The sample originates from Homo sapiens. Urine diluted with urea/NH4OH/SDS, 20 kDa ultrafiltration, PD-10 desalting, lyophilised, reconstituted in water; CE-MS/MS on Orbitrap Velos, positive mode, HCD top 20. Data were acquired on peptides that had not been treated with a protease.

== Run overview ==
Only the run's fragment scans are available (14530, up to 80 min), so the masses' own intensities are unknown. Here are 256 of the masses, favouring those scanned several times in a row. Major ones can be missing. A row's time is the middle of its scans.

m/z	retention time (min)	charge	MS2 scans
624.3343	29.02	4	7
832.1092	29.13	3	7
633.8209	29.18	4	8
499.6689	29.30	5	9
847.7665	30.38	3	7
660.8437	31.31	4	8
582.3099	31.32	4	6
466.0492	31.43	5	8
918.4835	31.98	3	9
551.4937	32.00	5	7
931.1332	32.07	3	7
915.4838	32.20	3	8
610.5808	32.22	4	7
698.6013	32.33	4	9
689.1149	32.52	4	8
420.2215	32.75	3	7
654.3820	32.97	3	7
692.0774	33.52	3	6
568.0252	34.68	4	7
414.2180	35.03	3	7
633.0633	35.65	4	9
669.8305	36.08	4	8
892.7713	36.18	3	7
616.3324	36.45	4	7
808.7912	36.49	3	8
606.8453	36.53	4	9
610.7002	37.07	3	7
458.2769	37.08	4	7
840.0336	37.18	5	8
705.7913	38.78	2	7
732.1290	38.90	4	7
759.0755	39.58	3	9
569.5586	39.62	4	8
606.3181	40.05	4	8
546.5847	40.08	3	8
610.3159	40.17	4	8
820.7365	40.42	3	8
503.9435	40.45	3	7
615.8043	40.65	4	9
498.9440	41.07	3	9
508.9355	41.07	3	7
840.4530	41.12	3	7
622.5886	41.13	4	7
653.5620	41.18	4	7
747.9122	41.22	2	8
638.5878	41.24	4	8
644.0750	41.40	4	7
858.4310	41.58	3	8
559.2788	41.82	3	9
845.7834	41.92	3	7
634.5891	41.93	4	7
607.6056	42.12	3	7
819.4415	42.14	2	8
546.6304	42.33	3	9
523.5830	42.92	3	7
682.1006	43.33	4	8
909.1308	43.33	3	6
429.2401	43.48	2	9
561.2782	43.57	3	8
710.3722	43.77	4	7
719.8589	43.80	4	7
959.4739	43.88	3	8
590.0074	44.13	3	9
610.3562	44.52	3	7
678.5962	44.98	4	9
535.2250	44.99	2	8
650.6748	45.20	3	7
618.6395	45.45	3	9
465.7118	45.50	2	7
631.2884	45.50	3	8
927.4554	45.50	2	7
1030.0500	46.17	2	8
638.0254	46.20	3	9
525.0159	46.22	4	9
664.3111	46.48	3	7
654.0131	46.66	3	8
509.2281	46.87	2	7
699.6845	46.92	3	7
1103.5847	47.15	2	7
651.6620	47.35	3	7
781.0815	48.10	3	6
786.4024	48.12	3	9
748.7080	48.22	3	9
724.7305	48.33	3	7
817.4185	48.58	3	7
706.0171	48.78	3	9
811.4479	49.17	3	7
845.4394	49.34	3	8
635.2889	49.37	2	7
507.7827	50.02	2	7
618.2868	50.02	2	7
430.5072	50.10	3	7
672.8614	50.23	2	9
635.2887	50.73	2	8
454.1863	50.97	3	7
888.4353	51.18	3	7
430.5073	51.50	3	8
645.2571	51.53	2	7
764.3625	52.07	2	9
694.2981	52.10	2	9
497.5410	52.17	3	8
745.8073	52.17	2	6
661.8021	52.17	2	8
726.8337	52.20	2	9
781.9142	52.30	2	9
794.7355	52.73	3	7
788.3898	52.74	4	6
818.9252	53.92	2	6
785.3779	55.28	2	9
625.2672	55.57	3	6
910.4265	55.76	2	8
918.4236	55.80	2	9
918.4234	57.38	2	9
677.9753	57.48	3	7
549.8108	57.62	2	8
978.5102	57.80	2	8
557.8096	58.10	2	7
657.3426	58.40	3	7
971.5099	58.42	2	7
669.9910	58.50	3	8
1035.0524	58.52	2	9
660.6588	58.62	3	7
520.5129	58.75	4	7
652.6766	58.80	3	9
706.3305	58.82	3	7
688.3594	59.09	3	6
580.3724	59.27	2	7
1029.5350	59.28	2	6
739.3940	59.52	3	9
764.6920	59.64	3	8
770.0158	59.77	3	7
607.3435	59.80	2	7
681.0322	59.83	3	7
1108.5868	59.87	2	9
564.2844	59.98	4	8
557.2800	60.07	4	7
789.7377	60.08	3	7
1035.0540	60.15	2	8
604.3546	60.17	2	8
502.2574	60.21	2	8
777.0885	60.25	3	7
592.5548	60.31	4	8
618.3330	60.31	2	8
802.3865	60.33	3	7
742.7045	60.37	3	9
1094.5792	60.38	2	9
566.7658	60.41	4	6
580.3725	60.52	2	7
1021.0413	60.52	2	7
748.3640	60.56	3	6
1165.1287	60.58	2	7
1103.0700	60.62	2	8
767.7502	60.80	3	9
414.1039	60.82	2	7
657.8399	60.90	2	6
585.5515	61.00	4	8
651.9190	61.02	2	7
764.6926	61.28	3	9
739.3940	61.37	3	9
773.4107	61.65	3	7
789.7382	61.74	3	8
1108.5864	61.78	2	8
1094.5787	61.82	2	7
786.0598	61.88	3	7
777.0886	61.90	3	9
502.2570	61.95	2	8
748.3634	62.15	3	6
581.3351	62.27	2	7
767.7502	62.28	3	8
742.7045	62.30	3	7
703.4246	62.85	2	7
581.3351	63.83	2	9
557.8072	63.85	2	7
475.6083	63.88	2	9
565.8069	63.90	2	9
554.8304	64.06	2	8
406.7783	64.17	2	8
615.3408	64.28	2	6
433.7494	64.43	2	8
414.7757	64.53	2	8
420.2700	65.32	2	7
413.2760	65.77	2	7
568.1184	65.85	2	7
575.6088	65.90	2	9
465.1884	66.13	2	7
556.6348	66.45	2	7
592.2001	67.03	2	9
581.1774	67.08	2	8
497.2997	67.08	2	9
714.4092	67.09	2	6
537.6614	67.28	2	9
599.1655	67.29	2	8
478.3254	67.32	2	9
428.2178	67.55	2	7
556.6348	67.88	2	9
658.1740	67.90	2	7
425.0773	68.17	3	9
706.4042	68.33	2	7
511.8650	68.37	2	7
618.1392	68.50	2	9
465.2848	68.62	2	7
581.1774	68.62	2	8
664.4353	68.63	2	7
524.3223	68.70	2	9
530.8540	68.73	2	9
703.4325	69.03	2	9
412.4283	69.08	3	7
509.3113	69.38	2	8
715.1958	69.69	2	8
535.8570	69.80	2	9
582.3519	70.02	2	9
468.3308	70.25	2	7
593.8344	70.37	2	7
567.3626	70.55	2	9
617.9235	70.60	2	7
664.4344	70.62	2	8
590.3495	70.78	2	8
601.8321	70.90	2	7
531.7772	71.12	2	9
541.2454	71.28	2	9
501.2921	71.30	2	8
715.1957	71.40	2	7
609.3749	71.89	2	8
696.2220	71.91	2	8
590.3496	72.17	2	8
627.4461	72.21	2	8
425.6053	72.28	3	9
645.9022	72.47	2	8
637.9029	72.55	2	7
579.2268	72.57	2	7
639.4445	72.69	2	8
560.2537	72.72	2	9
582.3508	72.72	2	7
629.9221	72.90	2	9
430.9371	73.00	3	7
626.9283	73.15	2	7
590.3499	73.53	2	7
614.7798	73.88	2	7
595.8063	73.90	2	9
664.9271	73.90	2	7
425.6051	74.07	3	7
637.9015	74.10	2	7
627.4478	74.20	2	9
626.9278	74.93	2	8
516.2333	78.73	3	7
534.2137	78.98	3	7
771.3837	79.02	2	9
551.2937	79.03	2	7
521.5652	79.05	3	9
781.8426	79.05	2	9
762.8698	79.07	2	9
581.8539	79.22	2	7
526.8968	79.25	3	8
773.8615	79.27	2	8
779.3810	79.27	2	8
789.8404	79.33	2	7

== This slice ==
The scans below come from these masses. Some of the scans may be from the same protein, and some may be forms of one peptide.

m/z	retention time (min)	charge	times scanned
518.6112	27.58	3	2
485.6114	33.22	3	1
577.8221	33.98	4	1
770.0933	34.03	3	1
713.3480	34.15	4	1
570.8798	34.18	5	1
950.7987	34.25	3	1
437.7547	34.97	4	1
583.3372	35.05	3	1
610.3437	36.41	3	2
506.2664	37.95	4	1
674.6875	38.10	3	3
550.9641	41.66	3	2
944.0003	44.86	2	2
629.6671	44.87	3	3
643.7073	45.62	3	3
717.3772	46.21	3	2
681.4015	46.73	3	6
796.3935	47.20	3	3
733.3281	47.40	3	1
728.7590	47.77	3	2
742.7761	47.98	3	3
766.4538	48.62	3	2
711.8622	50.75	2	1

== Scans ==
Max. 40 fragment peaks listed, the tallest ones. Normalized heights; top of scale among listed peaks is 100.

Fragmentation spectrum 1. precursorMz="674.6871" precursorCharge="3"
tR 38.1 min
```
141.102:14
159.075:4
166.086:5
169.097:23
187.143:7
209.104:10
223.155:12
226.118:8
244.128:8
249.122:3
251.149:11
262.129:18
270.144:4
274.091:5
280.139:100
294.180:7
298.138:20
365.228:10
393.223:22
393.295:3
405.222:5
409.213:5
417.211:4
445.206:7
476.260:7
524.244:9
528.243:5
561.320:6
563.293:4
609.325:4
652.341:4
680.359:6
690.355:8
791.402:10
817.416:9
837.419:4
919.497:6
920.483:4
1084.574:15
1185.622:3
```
Matched peaks:
y1 +F: 166.09
y2 +K: 294.18
y5 +SLD: 609.33
y6 +A: 680.36
y7 +H: 817.42
y10 +PAV: 1084.57
y11 +T: 1185.62
b3 +AAH: 280.14
b4 +L: 393.22
b7 +PAE: 690.36
b8 +F: 837.42
b3-H2O: 262.13
a4: 365.23
internal PA-CO: 141.10
internal AS: 159.08
internal PA: 169.10
internal AH: 209.10
internal HL-CO: 223.16
internal DK: 244.13
internal FT: 249.12
internal HL: 251.15
internal TPA: 270.14
internal PAE: 298.14
internal PAVH: 405.22
internal FTPA: 417.21
internal PAEF: 445.21
internal PAVHA: 476.26
internal PAVHAS: 563.29
Leading candidate: AAHLPAEFTPAVHASLDKF 99%

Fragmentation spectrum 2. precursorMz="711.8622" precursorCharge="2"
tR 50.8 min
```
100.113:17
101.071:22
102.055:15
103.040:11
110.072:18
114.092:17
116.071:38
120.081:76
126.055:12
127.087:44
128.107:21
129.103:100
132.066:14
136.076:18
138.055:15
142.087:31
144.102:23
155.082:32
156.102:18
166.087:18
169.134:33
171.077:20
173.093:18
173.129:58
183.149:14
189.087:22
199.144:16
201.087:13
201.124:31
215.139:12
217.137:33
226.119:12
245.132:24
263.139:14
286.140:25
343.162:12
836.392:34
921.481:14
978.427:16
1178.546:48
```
Matched peaks:
b2 +SI: 201.12
b7: 836.39
b10 +LND: 1178.55
y1-H2O: 114.09
a2: 173.13
immonium Y: 136.08
Leading candidate: SISRDYNLNDIL 25%

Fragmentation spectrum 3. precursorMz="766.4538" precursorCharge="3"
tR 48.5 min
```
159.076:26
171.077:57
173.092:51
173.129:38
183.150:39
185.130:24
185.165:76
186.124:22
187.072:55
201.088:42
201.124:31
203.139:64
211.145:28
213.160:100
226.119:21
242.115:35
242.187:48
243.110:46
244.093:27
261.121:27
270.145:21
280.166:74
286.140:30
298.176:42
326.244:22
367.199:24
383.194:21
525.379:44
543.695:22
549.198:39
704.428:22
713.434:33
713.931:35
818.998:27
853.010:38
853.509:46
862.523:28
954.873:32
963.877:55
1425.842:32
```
Matched peaks:
y2 +LA: 203.14
b2 +LV: 213.16
b3 +L: 326.24
b5 +KA: 525.38
b13: 1425.84
b13 2+: 713.43
y2-H2O: 185.13
b13-H2O 2+: 704.43
b16-H2O 2+: 853.01
b16-NH3 2+: 853.51
a2: 185.17
internal SPL-H2O: 280.17
internal SPL: 298.18
b13 2+ isotope: 713.93
Leading candidate: LVLKAPDKNVIFSPLSISTALA 60%

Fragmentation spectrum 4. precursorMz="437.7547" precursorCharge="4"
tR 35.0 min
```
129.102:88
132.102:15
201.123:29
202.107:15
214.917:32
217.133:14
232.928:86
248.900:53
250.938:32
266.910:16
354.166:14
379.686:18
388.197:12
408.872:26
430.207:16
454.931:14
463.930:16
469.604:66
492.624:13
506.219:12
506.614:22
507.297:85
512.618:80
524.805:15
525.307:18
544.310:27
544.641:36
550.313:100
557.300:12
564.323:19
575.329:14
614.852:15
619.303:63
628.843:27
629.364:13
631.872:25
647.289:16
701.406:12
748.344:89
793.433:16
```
Matched peaks:
y1 +L: 132.10
y6: 793.43
y8 2+ +VR: 524.81
y10 2+ +TI: 631.87
y12 3+ +TR: 507.30
y13 3+ +E: 550.31
y11-NH3 2+: 701.41
a2: 201.12
y8 2+ isotope: 525.31
Leading candidate: VETRTIVRFNRPFL 90%

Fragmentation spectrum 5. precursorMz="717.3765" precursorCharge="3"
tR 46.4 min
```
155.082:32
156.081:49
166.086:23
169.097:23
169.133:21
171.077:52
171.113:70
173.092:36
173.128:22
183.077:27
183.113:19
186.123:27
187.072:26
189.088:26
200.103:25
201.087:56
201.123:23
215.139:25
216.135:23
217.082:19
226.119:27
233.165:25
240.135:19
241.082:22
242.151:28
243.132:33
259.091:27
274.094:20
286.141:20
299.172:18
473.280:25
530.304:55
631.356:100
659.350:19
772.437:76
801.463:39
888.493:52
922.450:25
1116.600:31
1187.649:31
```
Matched peaks:
y4: 473.28
y5 +G: 530.30
y6 +T: 631.36
y8 +GI: 801.46
y9 +S: 888.49
y11 +DL: 1116.60
y12 +A: 1187.65
b2 +GI: 171.11
Leading candidate: GIEEAFTSKADLSGITGARNL 90%

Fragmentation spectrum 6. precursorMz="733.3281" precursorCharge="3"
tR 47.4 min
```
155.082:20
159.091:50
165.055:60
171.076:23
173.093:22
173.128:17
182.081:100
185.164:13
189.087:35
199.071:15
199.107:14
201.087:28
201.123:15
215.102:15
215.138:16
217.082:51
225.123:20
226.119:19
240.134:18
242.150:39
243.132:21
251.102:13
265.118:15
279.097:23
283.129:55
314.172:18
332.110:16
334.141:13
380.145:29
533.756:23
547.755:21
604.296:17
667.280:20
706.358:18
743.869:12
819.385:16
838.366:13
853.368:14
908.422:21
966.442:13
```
Matched peaks:
y1 +Y: 182.08
y2 +T: 283.13
b2 +LQ: 242.15
b8: 908.42
b9 2+ +W: 547.76
b10 2+ +I: 604.30
b14 2+: 819.39
y2-H2O: 265.12
y3-H2O: 380.15
b2-NH3: 225.12
internal DTD: 332.11
immonium W: 159.09
Leading candidate: LQKGNDDHWIVDTDYDTY 90%

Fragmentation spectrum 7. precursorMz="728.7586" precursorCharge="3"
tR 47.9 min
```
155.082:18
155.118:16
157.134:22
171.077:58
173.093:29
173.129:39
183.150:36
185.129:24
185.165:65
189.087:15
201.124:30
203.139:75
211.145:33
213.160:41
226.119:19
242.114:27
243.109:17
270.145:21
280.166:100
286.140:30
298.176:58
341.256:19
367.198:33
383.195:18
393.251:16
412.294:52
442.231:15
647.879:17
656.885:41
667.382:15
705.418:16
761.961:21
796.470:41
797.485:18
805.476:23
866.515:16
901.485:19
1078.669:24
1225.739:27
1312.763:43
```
Matched peaks:
y2 +LA: 203.14
b2 +VL: 213.16
b3 +K: 341.26
b4 +A: 412.29
b8: 866.52
b10 +VI: 1078.67
b11 +F: 1225.74
b12 +S: 1312.76
b12 2+: 656.89
b13 2+ +P: 705.42
b14 2+ +L: 761.96
b15 2+ +S: 805.48
y2-H2O: 185.13
b12-H2O 2+: 647.88
b15-H2O 2+: 796.47
a2: 185.17
internal TA-H2O: 155.08
internal ST-H2O: 171.08
internal TA: 173.09
internal LS-CO: 173.13
internal PL-CO: 183.15
internal ST: 189.09
internal LS: 201.12
internal PL: 211.15
internal SPL-H2O: 280.17
internal SPL: 298.18
internal PDKNVI: 667.38
Leading candidate: VLKAPDKNVIFSPLSISTALA 99%

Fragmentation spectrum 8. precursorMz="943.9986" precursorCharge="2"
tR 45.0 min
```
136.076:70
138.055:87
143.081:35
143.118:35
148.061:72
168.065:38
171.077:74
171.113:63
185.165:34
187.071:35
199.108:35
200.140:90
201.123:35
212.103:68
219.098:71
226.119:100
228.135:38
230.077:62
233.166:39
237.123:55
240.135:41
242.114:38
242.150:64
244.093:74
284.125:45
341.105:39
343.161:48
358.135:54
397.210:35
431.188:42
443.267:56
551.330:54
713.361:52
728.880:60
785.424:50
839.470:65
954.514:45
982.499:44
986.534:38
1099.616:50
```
Matched peaks:
y1 +E: 148.06
y2 +A: 219.10
b2 +AK: 200.14
b4 +KD: 443.27
b8: 839.47
b9 +F: 986.53
b10 +L: 1099.62
b13 2+ +QDN: 728.88
b14 2+ +I: 785.42
internal PEG: 284.13
internal DNI: 343.16
internal QDN: 358.14
internal PEGL: 397.21
Leading candidate: AKKDPEGLFLQDNIVAE 99%

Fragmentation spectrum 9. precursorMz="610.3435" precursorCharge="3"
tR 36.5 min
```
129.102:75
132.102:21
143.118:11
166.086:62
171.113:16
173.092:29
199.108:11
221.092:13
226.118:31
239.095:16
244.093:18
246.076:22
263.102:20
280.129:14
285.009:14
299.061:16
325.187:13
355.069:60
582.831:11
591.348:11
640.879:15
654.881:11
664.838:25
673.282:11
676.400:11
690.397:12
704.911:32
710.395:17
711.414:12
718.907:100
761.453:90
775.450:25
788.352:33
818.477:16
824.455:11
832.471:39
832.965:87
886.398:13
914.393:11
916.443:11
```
Matched peaks:
y1 +F: 166.09
y2 +N: 280.13
b2 +NE: 244.09
b11 2+: 654.88
b12 2+ +A: 690.40
b13 2+ +G: 718.91
b14 2+ +L: 775.45
b15 2+ +N: 832.47
y2-NH3: 263.10
b13-NH3 2+: 710.40
Leading candidate: NEVKRAQRQVVAGLNF 90%

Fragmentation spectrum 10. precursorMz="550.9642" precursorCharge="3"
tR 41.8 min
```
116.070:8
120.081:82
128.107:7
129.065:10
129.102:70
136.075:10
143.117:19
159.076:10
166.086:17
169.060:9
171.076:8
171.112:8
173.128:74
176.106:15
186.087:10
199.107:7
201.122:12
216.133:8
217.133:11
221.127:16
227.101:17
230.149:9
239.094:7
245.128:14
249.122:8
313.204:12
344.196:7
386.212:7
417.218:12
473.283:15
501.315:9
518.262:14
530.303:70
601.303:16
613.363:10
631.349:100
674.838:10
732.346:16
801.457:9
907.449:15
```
Relative to scan 5, this peptide measures about 499.24 Da lighter. Shared peaks include that scan's y4, y5, y6 and y8.
Matched peaks:
y4: 473.28
y5 +G: 530.30
y6 +T: 631.35
y8 +GI: 801.46
b2 +FT: 249.12
b9: 907.45
b5-NH3: 518.26
a2: 221.13
internal GA: 129.07
internal GI-CO: 143.12
internal TG: 159.08
internal GI: 171.11
internal LS-CO: 173.13
internal LS: 201.12
internal SK: 216.13
internal TGAR: 386.21
immonium F: 120.08
Leading candidate: FTSKADLSGITGARNL 90%

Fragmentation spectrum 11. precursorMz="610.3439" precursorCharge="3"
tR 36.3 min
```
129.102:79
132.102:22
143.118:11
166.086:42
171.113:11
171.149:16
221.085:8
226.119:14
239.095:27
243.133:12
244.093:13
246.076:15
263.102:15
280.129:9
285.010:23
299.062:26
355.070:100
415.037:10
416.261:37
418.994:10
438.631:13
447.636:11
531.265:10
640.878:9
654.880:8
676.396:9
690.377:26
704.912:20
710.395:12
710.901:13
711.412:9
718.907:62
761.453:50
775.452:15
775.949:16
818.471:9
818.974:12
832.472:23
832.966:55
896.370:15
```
Same precursor as scan 9 and at about the same time. Shared peaks include that scan's b2, b11 2+, b13 2+, b14 2+, b15 2+, y1 and y2.
Matched peaks:
y1 +F: 166.09
y2 +N: 280.13
b2 +NE: 244.09
b11 2+: 654.88
b13 2+ +AG: 718.91
b14 2+ +L: 775.45
b15 2+ +N: 832.47
y2-NH3: 263.10
b13-NH3 2+: 710.40
b13-NH3 2+ isotope: 710.90
b14 2+ isotope: 775.95
Leading candidate: NEVKRAQRQVVAGLNF 90%

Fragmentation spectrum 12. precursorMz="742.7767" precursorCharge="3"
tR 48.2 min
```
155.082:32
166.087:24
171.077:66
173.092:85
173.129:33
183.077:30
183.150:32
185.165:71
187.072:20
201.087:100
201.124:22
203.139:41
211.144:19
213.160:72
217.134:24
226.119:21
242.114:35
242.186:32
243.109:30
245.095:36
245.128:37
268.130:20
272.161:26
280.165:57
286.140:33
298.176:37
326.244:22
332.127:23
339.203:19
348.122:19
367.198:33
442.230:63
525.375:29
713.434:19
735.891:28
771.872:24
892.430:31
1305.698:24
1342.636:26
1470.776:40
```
Matched peaks:
y2 +AL: 203.14
b2 +LV: 213.16
b3 +L: 326.24
b5 +KA: 525.38
b13 2+: 713.43
a2: 185.17
Leading candidate: LVLKAPDKNVIFSPLSISTAL 90%

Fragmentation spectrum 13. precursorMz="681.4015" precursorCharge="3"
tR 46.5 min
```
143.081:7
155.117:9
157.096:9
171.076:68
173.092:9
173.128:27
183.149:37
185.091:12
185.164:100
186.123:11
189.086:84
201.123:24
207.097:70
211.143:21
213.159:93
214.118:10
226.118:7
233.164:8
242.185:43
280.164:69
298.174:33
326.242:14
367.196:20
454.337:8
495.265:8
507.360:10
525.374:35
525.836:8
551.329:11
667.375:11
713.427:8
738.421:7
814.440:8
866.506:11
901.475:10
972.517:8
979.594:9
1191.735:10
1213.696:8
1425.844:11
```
Compared with scan 12, the neutral mass is about 184.13 Da lighter. The peaks in common include that scan's b2, b3, b5 and b13 2+.
Matched peaks:
y2 +ST: 207.10
b2 +LV: 213.16
b3 +L: 326.24
b4 +K: 454.34
b5 +A: 525.37
b9: 979.59
b11 +VI: 1191.74
b13 +FS: 1425.84
b13 2+: 713.43
y2-H2O: 189.09
b5-H2O: 507.36
a2: 185.16
internal SP-CO: 157.10
internal LS-CO: 173.13
internal PL-CO: 183.15
internal SP: 185.09
internal NV-CO: 186.12
internal LS: 201.12
internal PL: 211.14
internal NV: 214.12
internal LK: 242.19
internal SPL-H2O: 280.16
internal SPL: 298.17
internal PDKNVI: 667.38
Leading candidate: LVLKAPDKNVIFSPLSIST 90%

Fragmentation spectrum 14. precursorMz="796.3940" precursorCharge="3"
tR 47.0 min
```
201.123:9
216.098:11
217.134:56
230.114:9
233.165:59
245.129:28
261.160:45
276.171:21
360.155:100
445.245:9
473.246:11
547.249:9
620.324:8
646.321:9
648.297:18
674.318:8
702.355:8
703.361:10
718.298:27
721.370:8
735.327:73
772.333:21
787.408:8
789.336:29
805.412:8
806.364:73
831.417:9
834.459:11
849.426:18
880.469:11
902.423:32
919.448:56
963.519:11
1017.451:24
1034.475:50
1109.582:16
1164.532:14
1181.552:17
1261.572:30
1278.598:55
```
Matched peaks:
y4: 547.25
y5 +T: 648.30
y6 +S: 735.33
y7 +A: 806.36
y8 +L: 919.45
y9 +D: 1034.48
y10 +F: 1181.55
y11 +P: 1278.60
b2 +IF: 261.16
b7: 880.47
b9 +TQ: 1109.58
y6-NH3: 718.30
y7-NH3: 789.34
y8-NH3: 902.42
y9-NH3: 1017.45
y11-NH3: 1261.57
b8-H2O: 963.52
a2: 233.17
internal PF-CO: 217.13
internal TQ: 230.11
internal PF: 245.13
internal FK: 276.17
internal PFD: 360.16
Leading candidate: IFFKGTWTQPFDLASTREEN 99%

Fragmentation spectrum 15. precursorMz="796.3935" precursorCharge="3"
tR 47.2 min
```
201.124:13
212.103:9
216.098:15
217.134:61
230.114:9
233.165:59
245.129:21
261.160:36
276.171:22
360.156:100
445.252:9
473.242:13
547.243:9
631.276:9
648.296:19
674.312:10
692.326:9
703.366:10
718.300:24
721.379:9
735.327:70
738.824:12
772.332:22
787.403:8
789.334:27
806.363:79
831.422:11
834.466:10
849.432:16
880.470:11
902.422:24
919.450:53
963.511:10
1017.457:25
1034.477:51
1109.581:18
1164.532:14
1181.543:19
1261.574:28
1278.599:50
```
Same precursor as scan 14 and at about the same time. The peaks in common include scan 14's y4, y5, y6, y7, y8, y9, y10 and y11.
Matched peaks:
y4: 547.24
y5 +T: 648.30
y6 +S: 735.33
y7 +A: 806.36
y8 +L: 919.45
y9 +D: 1034.48
y10 +F: 1181.54
y11 +P: 1278.60
b2 +IF: 261.16
b7: 880.47
b9 +TQ: 1109.58
y5-NH3: 631.28
y6-NH3: 718.30
y7-NH3: 789.33
y8-NH3: 902.42
y9-NH3: 1017.46
y11-NH3: 1261.57
b8-H2O: 963.51
a2: 233.17
internal TQ-H2O: 212.10
internal PF-CO: 217.13
internal TQ: 230.11
internal PF: 245.13
internal FK: 276.17
internal PFD: 360.16
internal PFDL: 473.24
Leading candidate: IFFKGTWTQPFDLASTREEN 99%

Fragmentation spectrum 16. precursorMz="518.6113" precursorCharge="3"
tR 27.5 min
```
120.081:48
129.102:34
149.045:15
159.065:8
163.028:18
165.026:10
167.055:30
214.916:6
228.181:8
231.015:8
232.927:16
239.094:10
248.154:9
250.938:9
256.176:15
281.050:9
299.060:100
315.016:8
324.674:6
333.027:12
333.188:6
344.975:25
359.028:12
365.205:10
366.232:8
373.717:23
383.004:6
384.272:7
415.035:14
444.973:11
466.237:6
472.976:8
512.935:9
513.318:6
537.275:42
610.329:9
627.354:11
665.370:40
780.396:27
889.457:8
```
Matched peaks:
y4: 466.24
y5 +A: 537.28
y6 +K: 665.37
y6 2+: 333.19
y7 +D: 780.40
b2 +RV: 256.18
b3 +K: 384.27
b5 +EN: 627.35
b7 +FD: 889.46
y6-NH3 2+: 324.67
b2-NH3 2+: 120.08
b4-H2O 2+: 248.15
b5-NH3: 610.33
a2: 228.18
prec-NH3 3+: 512.94
Leading candidate: RVKENFDKARFSG 99%

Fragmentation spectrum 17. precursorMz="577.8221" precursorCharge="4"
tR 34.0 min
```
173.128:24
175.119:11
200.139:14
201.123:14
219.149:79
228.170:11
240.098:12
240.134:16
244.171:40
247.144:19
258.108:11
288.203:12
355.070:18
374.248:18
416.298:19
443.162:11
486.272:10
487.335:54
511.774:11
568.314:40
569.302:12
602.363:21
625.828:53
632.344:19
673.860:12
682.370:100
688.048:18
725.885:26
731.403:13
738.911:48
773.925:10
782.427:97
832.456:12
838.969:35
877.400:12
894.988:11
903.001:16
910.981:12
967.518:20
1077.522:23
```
Matched peaks:
y2 +RL: 288.20
y3 +K: 416.30
y4 +A: 487.34
y4 2+: 244.17
y5 +D: 602.36
y6 +E: 731.40
y9 2+ +RFT: 568.31
y10 2+ +D: 625.83
y11 2+ +L: 682.37
y13 2+ +SL: 782.43
y14 2+ +L: 838.97
y15 2+ +Q: 903.00
y16 2+ +E: 967.52
y17 3+ +K: 688.05
b2 +FV: 247.14
b5 +KEQ: 632.34
b7 +LS: 832.46
b12 2+: 738.91
y3-NH3 2+: 200.14
y11-NH3 2+: 673.86
b4-H2O: 486.27
a2: 219.15
internal LS-CO: 173.13
internal LS: 201.12
internal VK: 228.17
internal EQ-H2O: 240.10
internal EQ: 258.11
Leading candidate: FVKEQLSLLDRFTEDAKRL 99%

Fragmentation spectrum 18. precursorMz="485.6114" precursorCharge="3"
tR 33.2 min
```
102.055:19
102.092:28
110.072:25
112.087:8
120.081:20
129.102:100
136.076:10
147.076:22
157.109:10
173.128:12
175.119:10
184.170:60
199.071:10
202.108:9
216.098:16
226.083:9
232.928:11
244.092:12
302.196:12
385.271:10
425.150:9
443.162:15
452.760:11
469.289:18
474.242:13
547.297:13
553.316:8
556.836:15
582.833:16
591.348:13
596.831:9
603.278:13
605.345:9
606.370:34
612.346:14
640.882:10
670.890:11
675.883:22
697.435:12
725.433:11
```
Matched peaks:
y2 +AG: 147.08
y10 2+: 556.84
y11 2+ +V: 606.37
y12 2+ +E: 670.89
b2 +NE: 244.09
b10 2+: 605.35
y6-NH3: 612.35
b2-H2O: 226.08
b9-NH3 2+: 547.30
b10-NH3 2+: 596.83
a2: 216.10
immonium E: 102.06
immonium R-NH3: 112.09
Leading candidate: NEVKRAQRQVVAG 90%

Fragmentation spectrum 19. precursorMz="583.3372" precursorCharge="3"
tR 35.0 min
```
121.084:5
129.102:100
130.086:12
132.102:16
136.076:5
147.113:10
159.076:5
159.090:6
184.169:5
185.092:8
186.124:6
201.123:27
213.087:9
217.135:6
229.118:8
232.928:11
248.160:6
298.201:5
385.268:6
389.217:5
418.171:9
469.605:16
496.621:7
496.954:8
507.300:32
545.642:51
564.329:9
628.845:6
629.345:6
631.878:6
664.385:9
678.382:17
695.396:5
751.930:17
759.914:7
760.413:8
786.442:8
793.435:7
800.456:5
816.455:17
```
The same neutral mass as scan 4, at another charge and at about the same time. Shared peaks include that scan's y1, y6, y10 2+ and y12 3+.
Matched peaks:
y1 +L: 132.10
y6: 793.44
y10 2+: 631.88
y12 3+ +TR: 507.30
b2 +VE: 229.12
y5-NH3: 629.35
y12-NH3 2+: 751.93
y13-NH3 2+: 816.46
b11-NH3 2+: 678.38
b13-NH3 2+: 800.46
a2: 201.12
Leading candidate: VETRTIVRFNRPFL 90%

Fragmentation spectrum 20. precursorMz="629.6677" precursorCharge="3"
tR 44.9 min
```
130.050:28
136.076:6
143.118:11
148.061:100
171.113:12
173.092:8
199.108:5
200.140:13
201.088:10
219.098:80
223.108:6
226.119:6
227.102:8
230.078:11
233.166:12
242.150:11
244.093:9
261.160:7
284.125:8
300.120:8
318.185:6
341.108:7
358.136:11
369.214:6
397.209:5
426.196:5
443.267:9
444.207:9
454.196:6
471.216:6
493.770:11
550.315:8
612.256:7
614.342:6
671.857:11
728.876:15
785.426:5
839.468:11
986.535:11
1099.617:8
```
Same neutral mass as scan 8, at another charge and at about the same time. Shared peaks include scan 8's b4, b8, b9, b10, b13 2+, b14 2+, y1 and y2.
Matched peaks:
y1 +E: 148.06
y2 +A: 219.10
b2 +AK: 200.14
b4 +KD: 443.27
b8: 839.47
b9 +F: 986.54
b9 2+: 493.77
b10 +L: 1099.62
b10 2+: 550.32
b11 2+ +Q: 614.34
b12 2+ +D: 671.86
b13 2+ +N: 728.88
b14 2+ +I: 785.43
y1-H2O: 130.05
y2-H2O: 201.09
internal GL-CO: 143.12
internal GL: 171.11
internal PE-CO: 199.11
internal PE: 227.10
internal DN: 230.08
internal LF-CO: 233.17
internal LQ: 242.15
internal QD: 244.09
internal LF: 261.16
internal PEG: 284.13
internal GLF: 318.19
internal QDN: 358.14
internal PEGL: 397.21
Leading candidate: AKKDPEGLFLQDNIVAE 99%

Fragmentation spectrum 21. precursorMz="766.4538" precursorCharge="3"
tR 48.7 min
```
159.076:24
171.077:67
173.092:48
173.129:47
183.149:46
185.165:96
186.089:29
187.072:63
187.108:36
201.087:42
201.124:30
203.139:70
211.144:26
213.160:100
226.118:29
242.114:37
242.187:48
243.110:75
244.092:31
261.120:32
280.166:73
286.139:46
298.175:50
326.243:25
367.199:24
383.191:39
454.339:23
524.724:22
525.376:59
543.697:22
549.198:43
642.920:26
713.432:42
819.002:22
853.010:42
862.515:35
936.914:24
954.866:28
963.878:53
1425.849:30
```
Relative to scan 12, the neutral mass is about 71.03 Da heavier. Shared peaks include that scan's b2, b3, b5 and b13 2+.
Matched peaks:
y2 +LA: 203.14
b2 +LV: 213.16
b3 +L: 326.24
b4 +K: 454.34
b5 +A: 525.38
b13: 1425.85
b13 2+: 713.43
b16-H2O 2+: 853.01
a2: 185.17
internal SPL-H2O: 280.17
internal SPL: 298.18
Leading candidate: LVLKAPDKNVIFSPLSISTALA 90%

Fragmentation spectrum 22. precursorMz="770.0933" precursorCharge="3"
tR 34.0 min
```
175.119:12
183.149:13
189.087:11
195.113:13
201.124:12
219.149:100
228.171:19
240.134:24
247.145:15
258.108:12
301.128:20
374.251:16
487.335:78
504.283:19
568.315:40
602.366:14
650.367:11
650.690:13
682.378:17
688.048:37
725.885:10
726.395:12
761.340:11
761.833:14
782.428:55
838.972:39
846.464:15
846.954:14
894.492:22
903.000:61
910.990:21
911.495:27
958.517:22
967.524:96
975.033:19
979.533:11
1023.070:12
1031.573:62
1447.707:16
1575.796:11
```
Same neutral mass as scan 17, in a different charge state and at about the same time. Recurring here: that scan's y5, y9 2+, y11 2+, y13 2+, y14 2+, y15 2+, y16 2+ and y17 3+.
Matched peaks:
y4: 487.34
y5 +D: 602.37
y8 +FTE: 979.53
y9 2+ +R: 568.32
y11 2+ +LD: 682.38
y13 2+ +SL: 782.43
y14 2+ +L: 838.97
y15 2+ +Q: 903.00
y16 2+ +E: 967.52
y17 2+ +K: 1031.57
y17 3+: 688.05
b2 +FV: 247.15
b4 +KE: 504.28
y15-NH3 2+: 894.49
y16-H2O 2+: 958.52
y17-NH3 2+: 1023.07
a2: 219.15
internal LS: 201.12
internal VK: 228.17
internal EQ: 258.11
Leading candidate: FVKEQLSLLDRFTEDAKRL 99%

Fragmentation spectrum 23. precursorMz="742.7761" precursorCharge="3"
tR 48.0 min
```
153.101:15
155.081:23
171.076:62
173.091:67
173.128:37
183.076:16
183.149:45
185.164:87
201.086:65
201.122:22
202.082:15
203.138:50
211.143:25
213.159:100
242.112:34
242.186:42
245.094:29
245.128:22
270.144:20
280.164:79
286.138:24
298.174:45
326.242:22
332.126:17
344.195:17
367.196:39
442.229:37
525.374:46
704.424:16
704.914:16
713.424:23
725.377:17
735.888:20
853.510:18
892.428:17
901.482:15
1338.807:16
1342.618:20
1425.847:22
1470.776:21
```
The same precursor as scan 12 and at about the same time. The peaks in common include that scan's b2, b3, b5, b13 2+ and y2.
Matched peaks:
y2 +AL: 203.14
b2 +LV: 213.16
b3 +L: 326.24
b5 +KA: 525.37
b12: 1338.81
b13 +S: 1425.85
b13 2+: 713.42
b13-NH3 2+: 704.91
a2: 185.16
internal SPL-H2O: 280.16
internal SPL: 298.17
Leading candidate: LVLKAPDKNVIFSPLSISTAL 90%

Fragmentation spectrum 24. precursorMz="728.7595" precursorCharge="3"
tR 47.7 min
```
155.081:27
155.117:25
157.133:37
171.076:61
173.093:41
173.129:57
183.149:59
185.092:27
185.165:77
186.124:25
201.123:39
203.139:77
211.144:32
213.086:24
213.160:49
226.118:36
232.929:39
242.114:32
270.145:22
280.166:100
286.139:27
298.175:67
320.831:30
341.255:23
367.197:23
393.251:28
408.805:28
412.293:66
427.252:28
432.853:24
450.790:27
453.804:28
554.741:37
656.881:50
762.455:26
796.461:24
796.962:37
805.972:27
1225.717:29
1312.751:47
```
The same precursor as scan 7 and at about the same time. Recurring here: that scan's b2, b3, b4, b11, b12, b12 2+ and y2.
Matched peaks:
y2 +LA: 203.14
b2 +VL: 213.16
b3 +K: 341.26
b4 +A: 412.29
b11: 1225.72
b12 +S: 1312.75
b12 2+: 656.88
b15-H2O 2+: 796.46
b15-NH3 2+: 796.96
a2: 185.17
internal SPL-H2O: 280.17
internal SPL: 298.18
Leading candidate: VLKAPDKNVIFSPLSISTALA 90%

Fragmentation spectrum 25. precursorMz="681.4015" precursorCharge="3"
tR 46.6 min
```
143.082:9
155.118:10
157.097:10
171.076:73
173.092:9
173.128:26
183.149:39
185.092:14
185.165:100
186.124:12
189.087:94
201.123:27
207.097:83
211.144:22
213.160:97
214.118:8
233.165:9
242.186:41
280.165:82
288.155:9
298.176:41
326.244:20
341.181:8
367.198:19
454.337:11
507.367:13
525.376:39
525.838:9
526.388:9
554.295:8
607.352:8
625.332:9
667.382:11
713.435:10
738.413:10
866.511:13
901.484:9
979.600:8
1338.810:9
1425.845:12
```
Same precursor as scan 13 and at about the same time. The peaks in common include scan 13's b2, b3, b4, b5, b9, b13 and y2.
Matched peaks:
y2 +ST: 207.10
b2 +LV: 213.16
b3 +L: 326.24
b4 +K: 454.34
b5 +A: 525.38
b9: 979.60
b12 +VIF: 1338.81
b13 +S: 1425.85
y2-H2O: 189.09
b5-H2O: 507.37
a2: 185.17
internal SP-CO: 157.10
internal LS-CO: 173.13
internal PL-CO: 183.15
internal SP: 185.09
internal NV-CO: 186.12
internal LS: 201.12
internal PL: 211.14
internal NV: 214.12
internal LK: 242.19
internal SPL-H2O: 280.17
internal SIS: 288.16
internal SPL: 298.18
internal PDK: 341.18
internal PDKNV: 554.30
Leading candidate: LVLKAPDKNVIFSPLSIST 90%

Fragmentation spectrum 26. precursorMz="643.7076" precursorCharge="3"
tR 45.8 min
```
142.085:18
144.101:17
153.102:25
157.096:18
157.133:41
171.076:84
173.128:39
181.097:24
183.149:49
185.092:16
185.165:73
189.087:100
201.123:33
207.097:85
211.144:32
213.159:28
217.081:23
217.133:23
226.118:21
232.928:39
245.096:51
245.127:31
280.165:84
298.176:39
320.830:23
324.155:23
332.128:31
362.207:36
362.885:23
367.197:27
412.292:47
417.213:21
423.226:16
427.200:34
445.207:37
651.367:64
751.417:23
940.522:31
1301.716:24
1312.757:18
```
Compared with scan 13, this peptide measures about 113.08 Da lighter. Shared peaks include that scan's y2. Shifted by that mass: scan 13's b3 to 213.16 (b2 here), b5 to 412.29 (b4 here), b13 to 1312.76 (b12 here).
Matched peaks:
y2 +ST: 207.10
b2 +VL: 213.16
b4 +KA: 412.29
b12: 1312.76
y2-H2O: 189.09
a2: 185.17
internal SPL-H2O: 280.17
internal SPL: 298.18
Leading candidate: VLKAPDKNVIFSPLSIST 60%

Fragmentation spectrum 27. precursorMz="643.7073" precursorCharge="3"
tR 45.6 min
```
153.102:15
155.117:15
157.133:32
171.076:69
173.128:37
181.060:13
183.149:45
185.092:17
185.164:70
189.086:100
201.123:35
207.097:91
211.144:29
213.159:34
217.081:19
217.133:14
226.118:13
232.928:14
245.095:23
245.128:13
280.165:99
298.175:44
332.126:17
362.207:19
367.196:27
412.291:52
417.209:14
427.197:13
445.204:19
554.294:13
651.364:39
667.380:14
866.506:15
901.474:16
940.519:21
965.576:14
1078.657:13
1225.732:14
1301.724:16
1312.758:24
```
Relative to scan 13, the neutral mass is about 113.08 Da lighter. The peaks in common include that scan's y2. Shifted by that mass: that scan's b3 to 213.16 (b2 here), b5 to 412.29 (b4 here), b9 to 866.51 (b8 here), b11 to 1078.66 (b10 here), b13 to 1312.76 (b12 here).
Matched peaks:
y2 +ST: 207.10
b2 +VL: 213.16
b4 +KA: 412.29
b8: 866.51
b9 +V: 965.58
b10 +I: 1078.66
b11 +F: 1225.73
b12 +S: 1312.76
y2-H2O: 189.09
a2: 185.16
internal SPL-H2O: 280.17
internal SPL: 298.18
internal PDKNV: 554.29
Leading candidate: VLKAPDKNVIFSPLSIST 90%

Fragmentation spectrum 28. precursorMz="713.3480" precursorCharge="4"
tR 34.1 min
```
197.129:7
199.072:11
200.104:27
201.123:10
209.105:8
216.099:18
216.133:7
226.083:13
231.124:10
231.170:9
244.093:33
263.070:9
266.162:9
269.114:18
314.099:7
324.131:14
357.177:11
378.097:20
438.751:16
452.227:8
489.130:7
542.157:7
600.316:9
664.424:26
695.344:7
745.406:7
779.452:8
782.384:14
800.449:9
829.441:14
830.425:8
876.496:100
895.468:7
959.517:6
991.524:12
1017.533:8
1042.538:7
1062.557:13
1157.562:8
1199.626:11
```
Matched peaks:
y5: 664.42
y6 +D: 779.45
y7 +P: 876.50
y7 2+: 438.75
y8 +D: 991.52
y9 +A: 1062.56
y10 +H: 1199.63
y10 2+: 600.32
y14 2+: 829.44
y16 2+ +FL: 959.52
b2 +AQ: 200.10
internal LS: 201.12
internal HA: 209.11
internal QD-CO: 216.10
internal SK: 216.13
internal QD: 244.09
internal M[Oxidation]D: 263.07
internal KH: 266.16
internal HAD: 324.13
internal DLQ: 357.18
internal M[Oxidation]DD: 378.10
internal DKHA: 452.23
internal PDFTRK: 745.41
Leading candidate: AQM[Oxidation]DDLQDFLSKDKHADPDFTRKL 90%

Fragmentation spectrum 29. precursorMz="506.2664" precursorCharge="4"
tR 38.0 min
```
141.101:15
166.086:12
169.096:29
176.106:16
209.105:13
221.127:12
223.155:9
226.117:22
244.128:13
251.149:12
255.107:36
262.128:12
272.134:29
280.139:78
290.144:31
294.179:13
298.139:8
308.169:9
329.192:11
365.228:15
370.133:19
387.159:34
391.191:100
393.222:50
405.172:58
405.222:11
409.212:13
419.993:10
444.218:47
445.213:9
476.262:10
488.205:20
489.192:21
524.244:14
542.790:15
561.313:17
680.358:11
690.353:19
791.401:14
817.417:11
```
Same neutral mass as scan 1, at another charge and at about the same time. Shared peaks include that scan's b3, b4, b7, y1, y2, y6 and y7.
Matched peaks:
y1 +F: 166.09
y2 +K: 294.18
y6: 680.36
y7 +H: 817.42
y10 2+ +PAV: 542.79
b3 +AAH: 280.14
b4 +L: 393.22
b6 +PA: 561.31
b7 +E: 690.35
y3-H2O: 391.19
b3-H2O: 262.13
a4: 365.23
internal PAE: 298.14
internal AVH: 308.17
internal PAVH: 405.22
internal PAVHA: 476.26
Leading candidate: AAHLPAEFTPAVHASLDKF 99%

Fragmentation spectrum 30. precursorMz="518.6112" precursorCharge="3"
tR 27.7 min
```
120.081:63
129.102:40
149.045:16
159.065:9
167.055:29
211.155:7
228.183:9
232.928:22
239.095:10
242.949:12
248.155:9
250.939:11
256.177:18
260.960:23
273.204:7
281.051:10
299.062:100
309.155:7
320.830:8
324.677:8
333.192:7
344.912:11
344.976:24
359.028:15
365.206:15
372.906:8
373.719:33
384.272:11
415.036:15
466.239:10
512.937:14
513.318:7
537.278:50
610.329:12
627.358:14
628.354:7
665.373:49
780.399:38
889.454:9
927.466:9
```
Same precursor as scan 16 and at about the same time. Shared peaks include scan 16's b3, b5, b7, y4, y5, y6, y6 2+ and y7.
Matched peaks:
y4: 466.24
y5 +A: 537.28
y6 +K: 665.37
y6 2+: 333.19
y7 +D: 780.40
y8 +F: 927.47
b2 +RV: 256.18
b3 +K: 384.27
b4 +E: 513.32
b5 +N: 627.36
b7 +FD: 889.45
y6-NH3 2+: 324.68
b2-NH3 2+: 120.08
b4-H2O 2+: 248.16
b5-NH3: 610.33
a2: 228.18
prec-NH3 3+: 512.94
Leading candidate: RVKENFDKARFSG 99%

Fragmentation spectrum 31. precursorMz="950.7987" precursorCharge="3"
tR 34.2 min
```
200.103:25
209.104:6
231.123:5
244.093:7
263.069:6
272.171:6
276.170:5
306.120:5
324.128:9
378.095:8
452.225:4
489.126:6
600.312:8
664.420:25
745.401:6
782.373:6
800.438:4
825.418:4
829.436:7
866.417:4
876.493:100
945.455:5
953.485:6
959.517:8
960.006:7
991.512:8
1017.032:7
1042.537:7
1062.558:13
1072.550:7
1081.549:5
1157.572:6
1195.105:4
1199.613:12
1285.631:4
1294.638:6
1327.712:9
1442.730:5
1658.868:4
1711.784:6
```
Same neutral mass as scan 28, in a different charge state and at about the same time. Recurring here: that scan's y5, y7, y8, y9, y10, y10 2+, y14 2+ and y16 2+.
Matched peaks:
y5: 664.42
y7 +PD: 876.49
y8 +D: 991.51
y9 +A: 1062.56
y10 +H: 1199.61
y10 2+: 600.31
y11 +K: 1327.71
y12 +D: 1442.73
y14 2+ +SK: 829.44
y16 2+ +FL: 959.52
y17 2+ +D: 1017.03
y20 2+ +DLQ: 1195.11
b2 +AQ: 200.10
y18-NH3 2+: 1072.55
internal HA: 209.10
internal QD: 244.09
internal M[Oxidation]D: 263.07
internal HAD: 324.13
internal M[Oxidation]DD: 378.10
internal DKHA: 452.23
internal PDFTRK: 745.40
Leading candidate: AQM[Oxidation]DDLQDFLSKDKHADPDFTRKL 99%

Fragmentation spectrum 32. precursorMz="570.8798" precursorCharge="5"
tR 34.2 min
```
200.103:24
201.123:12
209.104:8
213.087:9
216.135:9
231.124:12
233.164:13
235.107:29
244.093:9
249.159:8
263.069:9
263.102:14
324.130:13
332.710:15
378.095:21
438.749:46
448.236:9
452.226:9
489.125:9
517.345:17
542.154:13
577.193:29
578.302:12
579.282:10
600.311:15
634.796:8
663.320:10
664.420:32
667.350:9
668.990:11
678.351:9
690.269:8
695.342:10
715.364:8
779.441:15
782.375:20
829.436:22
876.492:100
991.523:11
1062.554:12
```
The same neutral mass as scan 28, in a different charge state and at about the same time. The peaks in common include that scan's y5, y6, y7, y7 2+, y8, y9, y10 2+ and y14 2+.
Matched peaks:
y4: 517.35
y5 +F: 664.42
y5 2+: 332.71
y6 +D: 779.44
y7 +P: 876.49
y7 2+: 438.75
y8 +D: 991.52
y9 +A: 1062.55
y10 2+ +H: 600.31
y14 2+: 829.44
y17 3+ +DFL: 678.35
b2 +AQ: 200.10
b5 +M[Oxidation]DD: 577.19
b6 +L: 690.27
internal LS: 201.12
internal HA: 209.10
internal DP: 213.09
internal SK: 216.14
internal DF-CO: 235.11
internal QD: 244.09
internal M[Oxidation]D: 263.07
internal DF: 263.10
internal HAD: 324.13
internal M[Oxidation]DD: 378.10
internal DKHA: 452.23
Leading candidate: AQM[Oxidation]DDLQDFLSKDKHADPDFTRKL 99%

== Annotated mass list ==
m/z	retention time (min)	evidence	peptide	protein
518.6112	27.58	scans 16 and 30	RVKENFDKARFSG	RBP4
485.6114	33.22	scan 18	NEVKRAQRQVVAG	KNG1
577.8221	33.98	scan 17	FVKEQLSLLDRFTEDAKRL	SERPINA3
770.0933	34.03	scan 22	FVKEQLSLLDRFTEDAKRL	SERPINA3
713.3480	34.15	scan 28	AQM[Oxidation]DDLQDFLSKDKHADPDFTRKL	ITIH2
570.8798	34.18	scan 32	AQM[Oxidation]DDLQDFLSKDKHADPDFTRKL	ITIH2
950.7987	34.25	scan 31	AQM[Oxidation]DDLQDFLSKDKHADPDFTRKL	ITIH2
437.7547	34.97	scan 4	VETRTIVRFNRPFL	SERPINA3
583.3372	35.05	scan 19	VETRTIVRFNRPFL	SERPINA3
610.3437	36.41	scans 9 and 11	NEVKRAQRQVVAGLNF	KNG1
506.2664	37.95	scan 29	AAHLPAEFTPAVHASLDKF	HBA1 (or a close relative)
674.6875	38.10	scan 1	AAHLPAEFTPAVHASLDKF	HBA1 (or a close relative)
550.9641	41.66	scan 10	FTSKADLSGITGARNL	SERPINA3
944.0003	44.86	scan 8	AKKDPEGLFLQDNIVAE	RBP4
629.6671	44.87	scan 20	AKKDPEGLFLQDNIVAE	RBP4
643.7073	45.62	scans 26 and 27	VLKAPDKNVIFSPLSIST	SERPINA3
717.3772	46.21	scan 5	GIEEAFTSKADLSGITGARNL	SERPINA3
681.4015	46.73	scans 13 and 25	LVLKAPDKNVIFSPLSIST	SERPINA3
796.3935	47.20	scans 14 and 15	IFFKGTWTQPFDLASTREEN	SERPINA6
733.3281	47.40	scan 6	LQKGNDDHWIVDTDYDTY	RBP4
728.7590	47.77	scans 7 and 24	VLKAPDKNVIFSPLSISTALA	SERPINA3
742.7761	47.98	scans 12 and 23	LVLKAPDKNVIFSPLSISTAL	SERPINA3
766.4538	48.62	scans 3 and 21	LVLKAPDKNVIFSPLSISTALA	SERPINA3
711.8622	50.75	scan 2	SISRDYNLNDIL (only a guess)	SERPINA3, if the peptide is right

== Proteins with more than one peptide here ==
- Scans 4, 5, 7, 10, 12, 13, 17, 19, 21, 22, 23, 24, 25 and 27: 9 peptides of Alpha-1-antichymotrypsin (SERPINA3, P01011). These scans cover residues 64-85, 142-160, 332-352 and 387-400 of its 423 residues. Scans 2, 3 and 26 may belong here too.
- Scans 6, 8, 16, 20 and 30: 3 peptides of Retinol-binding protein 4 (RBP4, P02753). These scans cover residues 28-40, 46-62 and 115-132 of its 201 residues.
- Scans 9, 11 and 18: 2 peptides of Kininogen-1 (KNG1, P01042). These scans cover residues 180-195 of its 644 residues.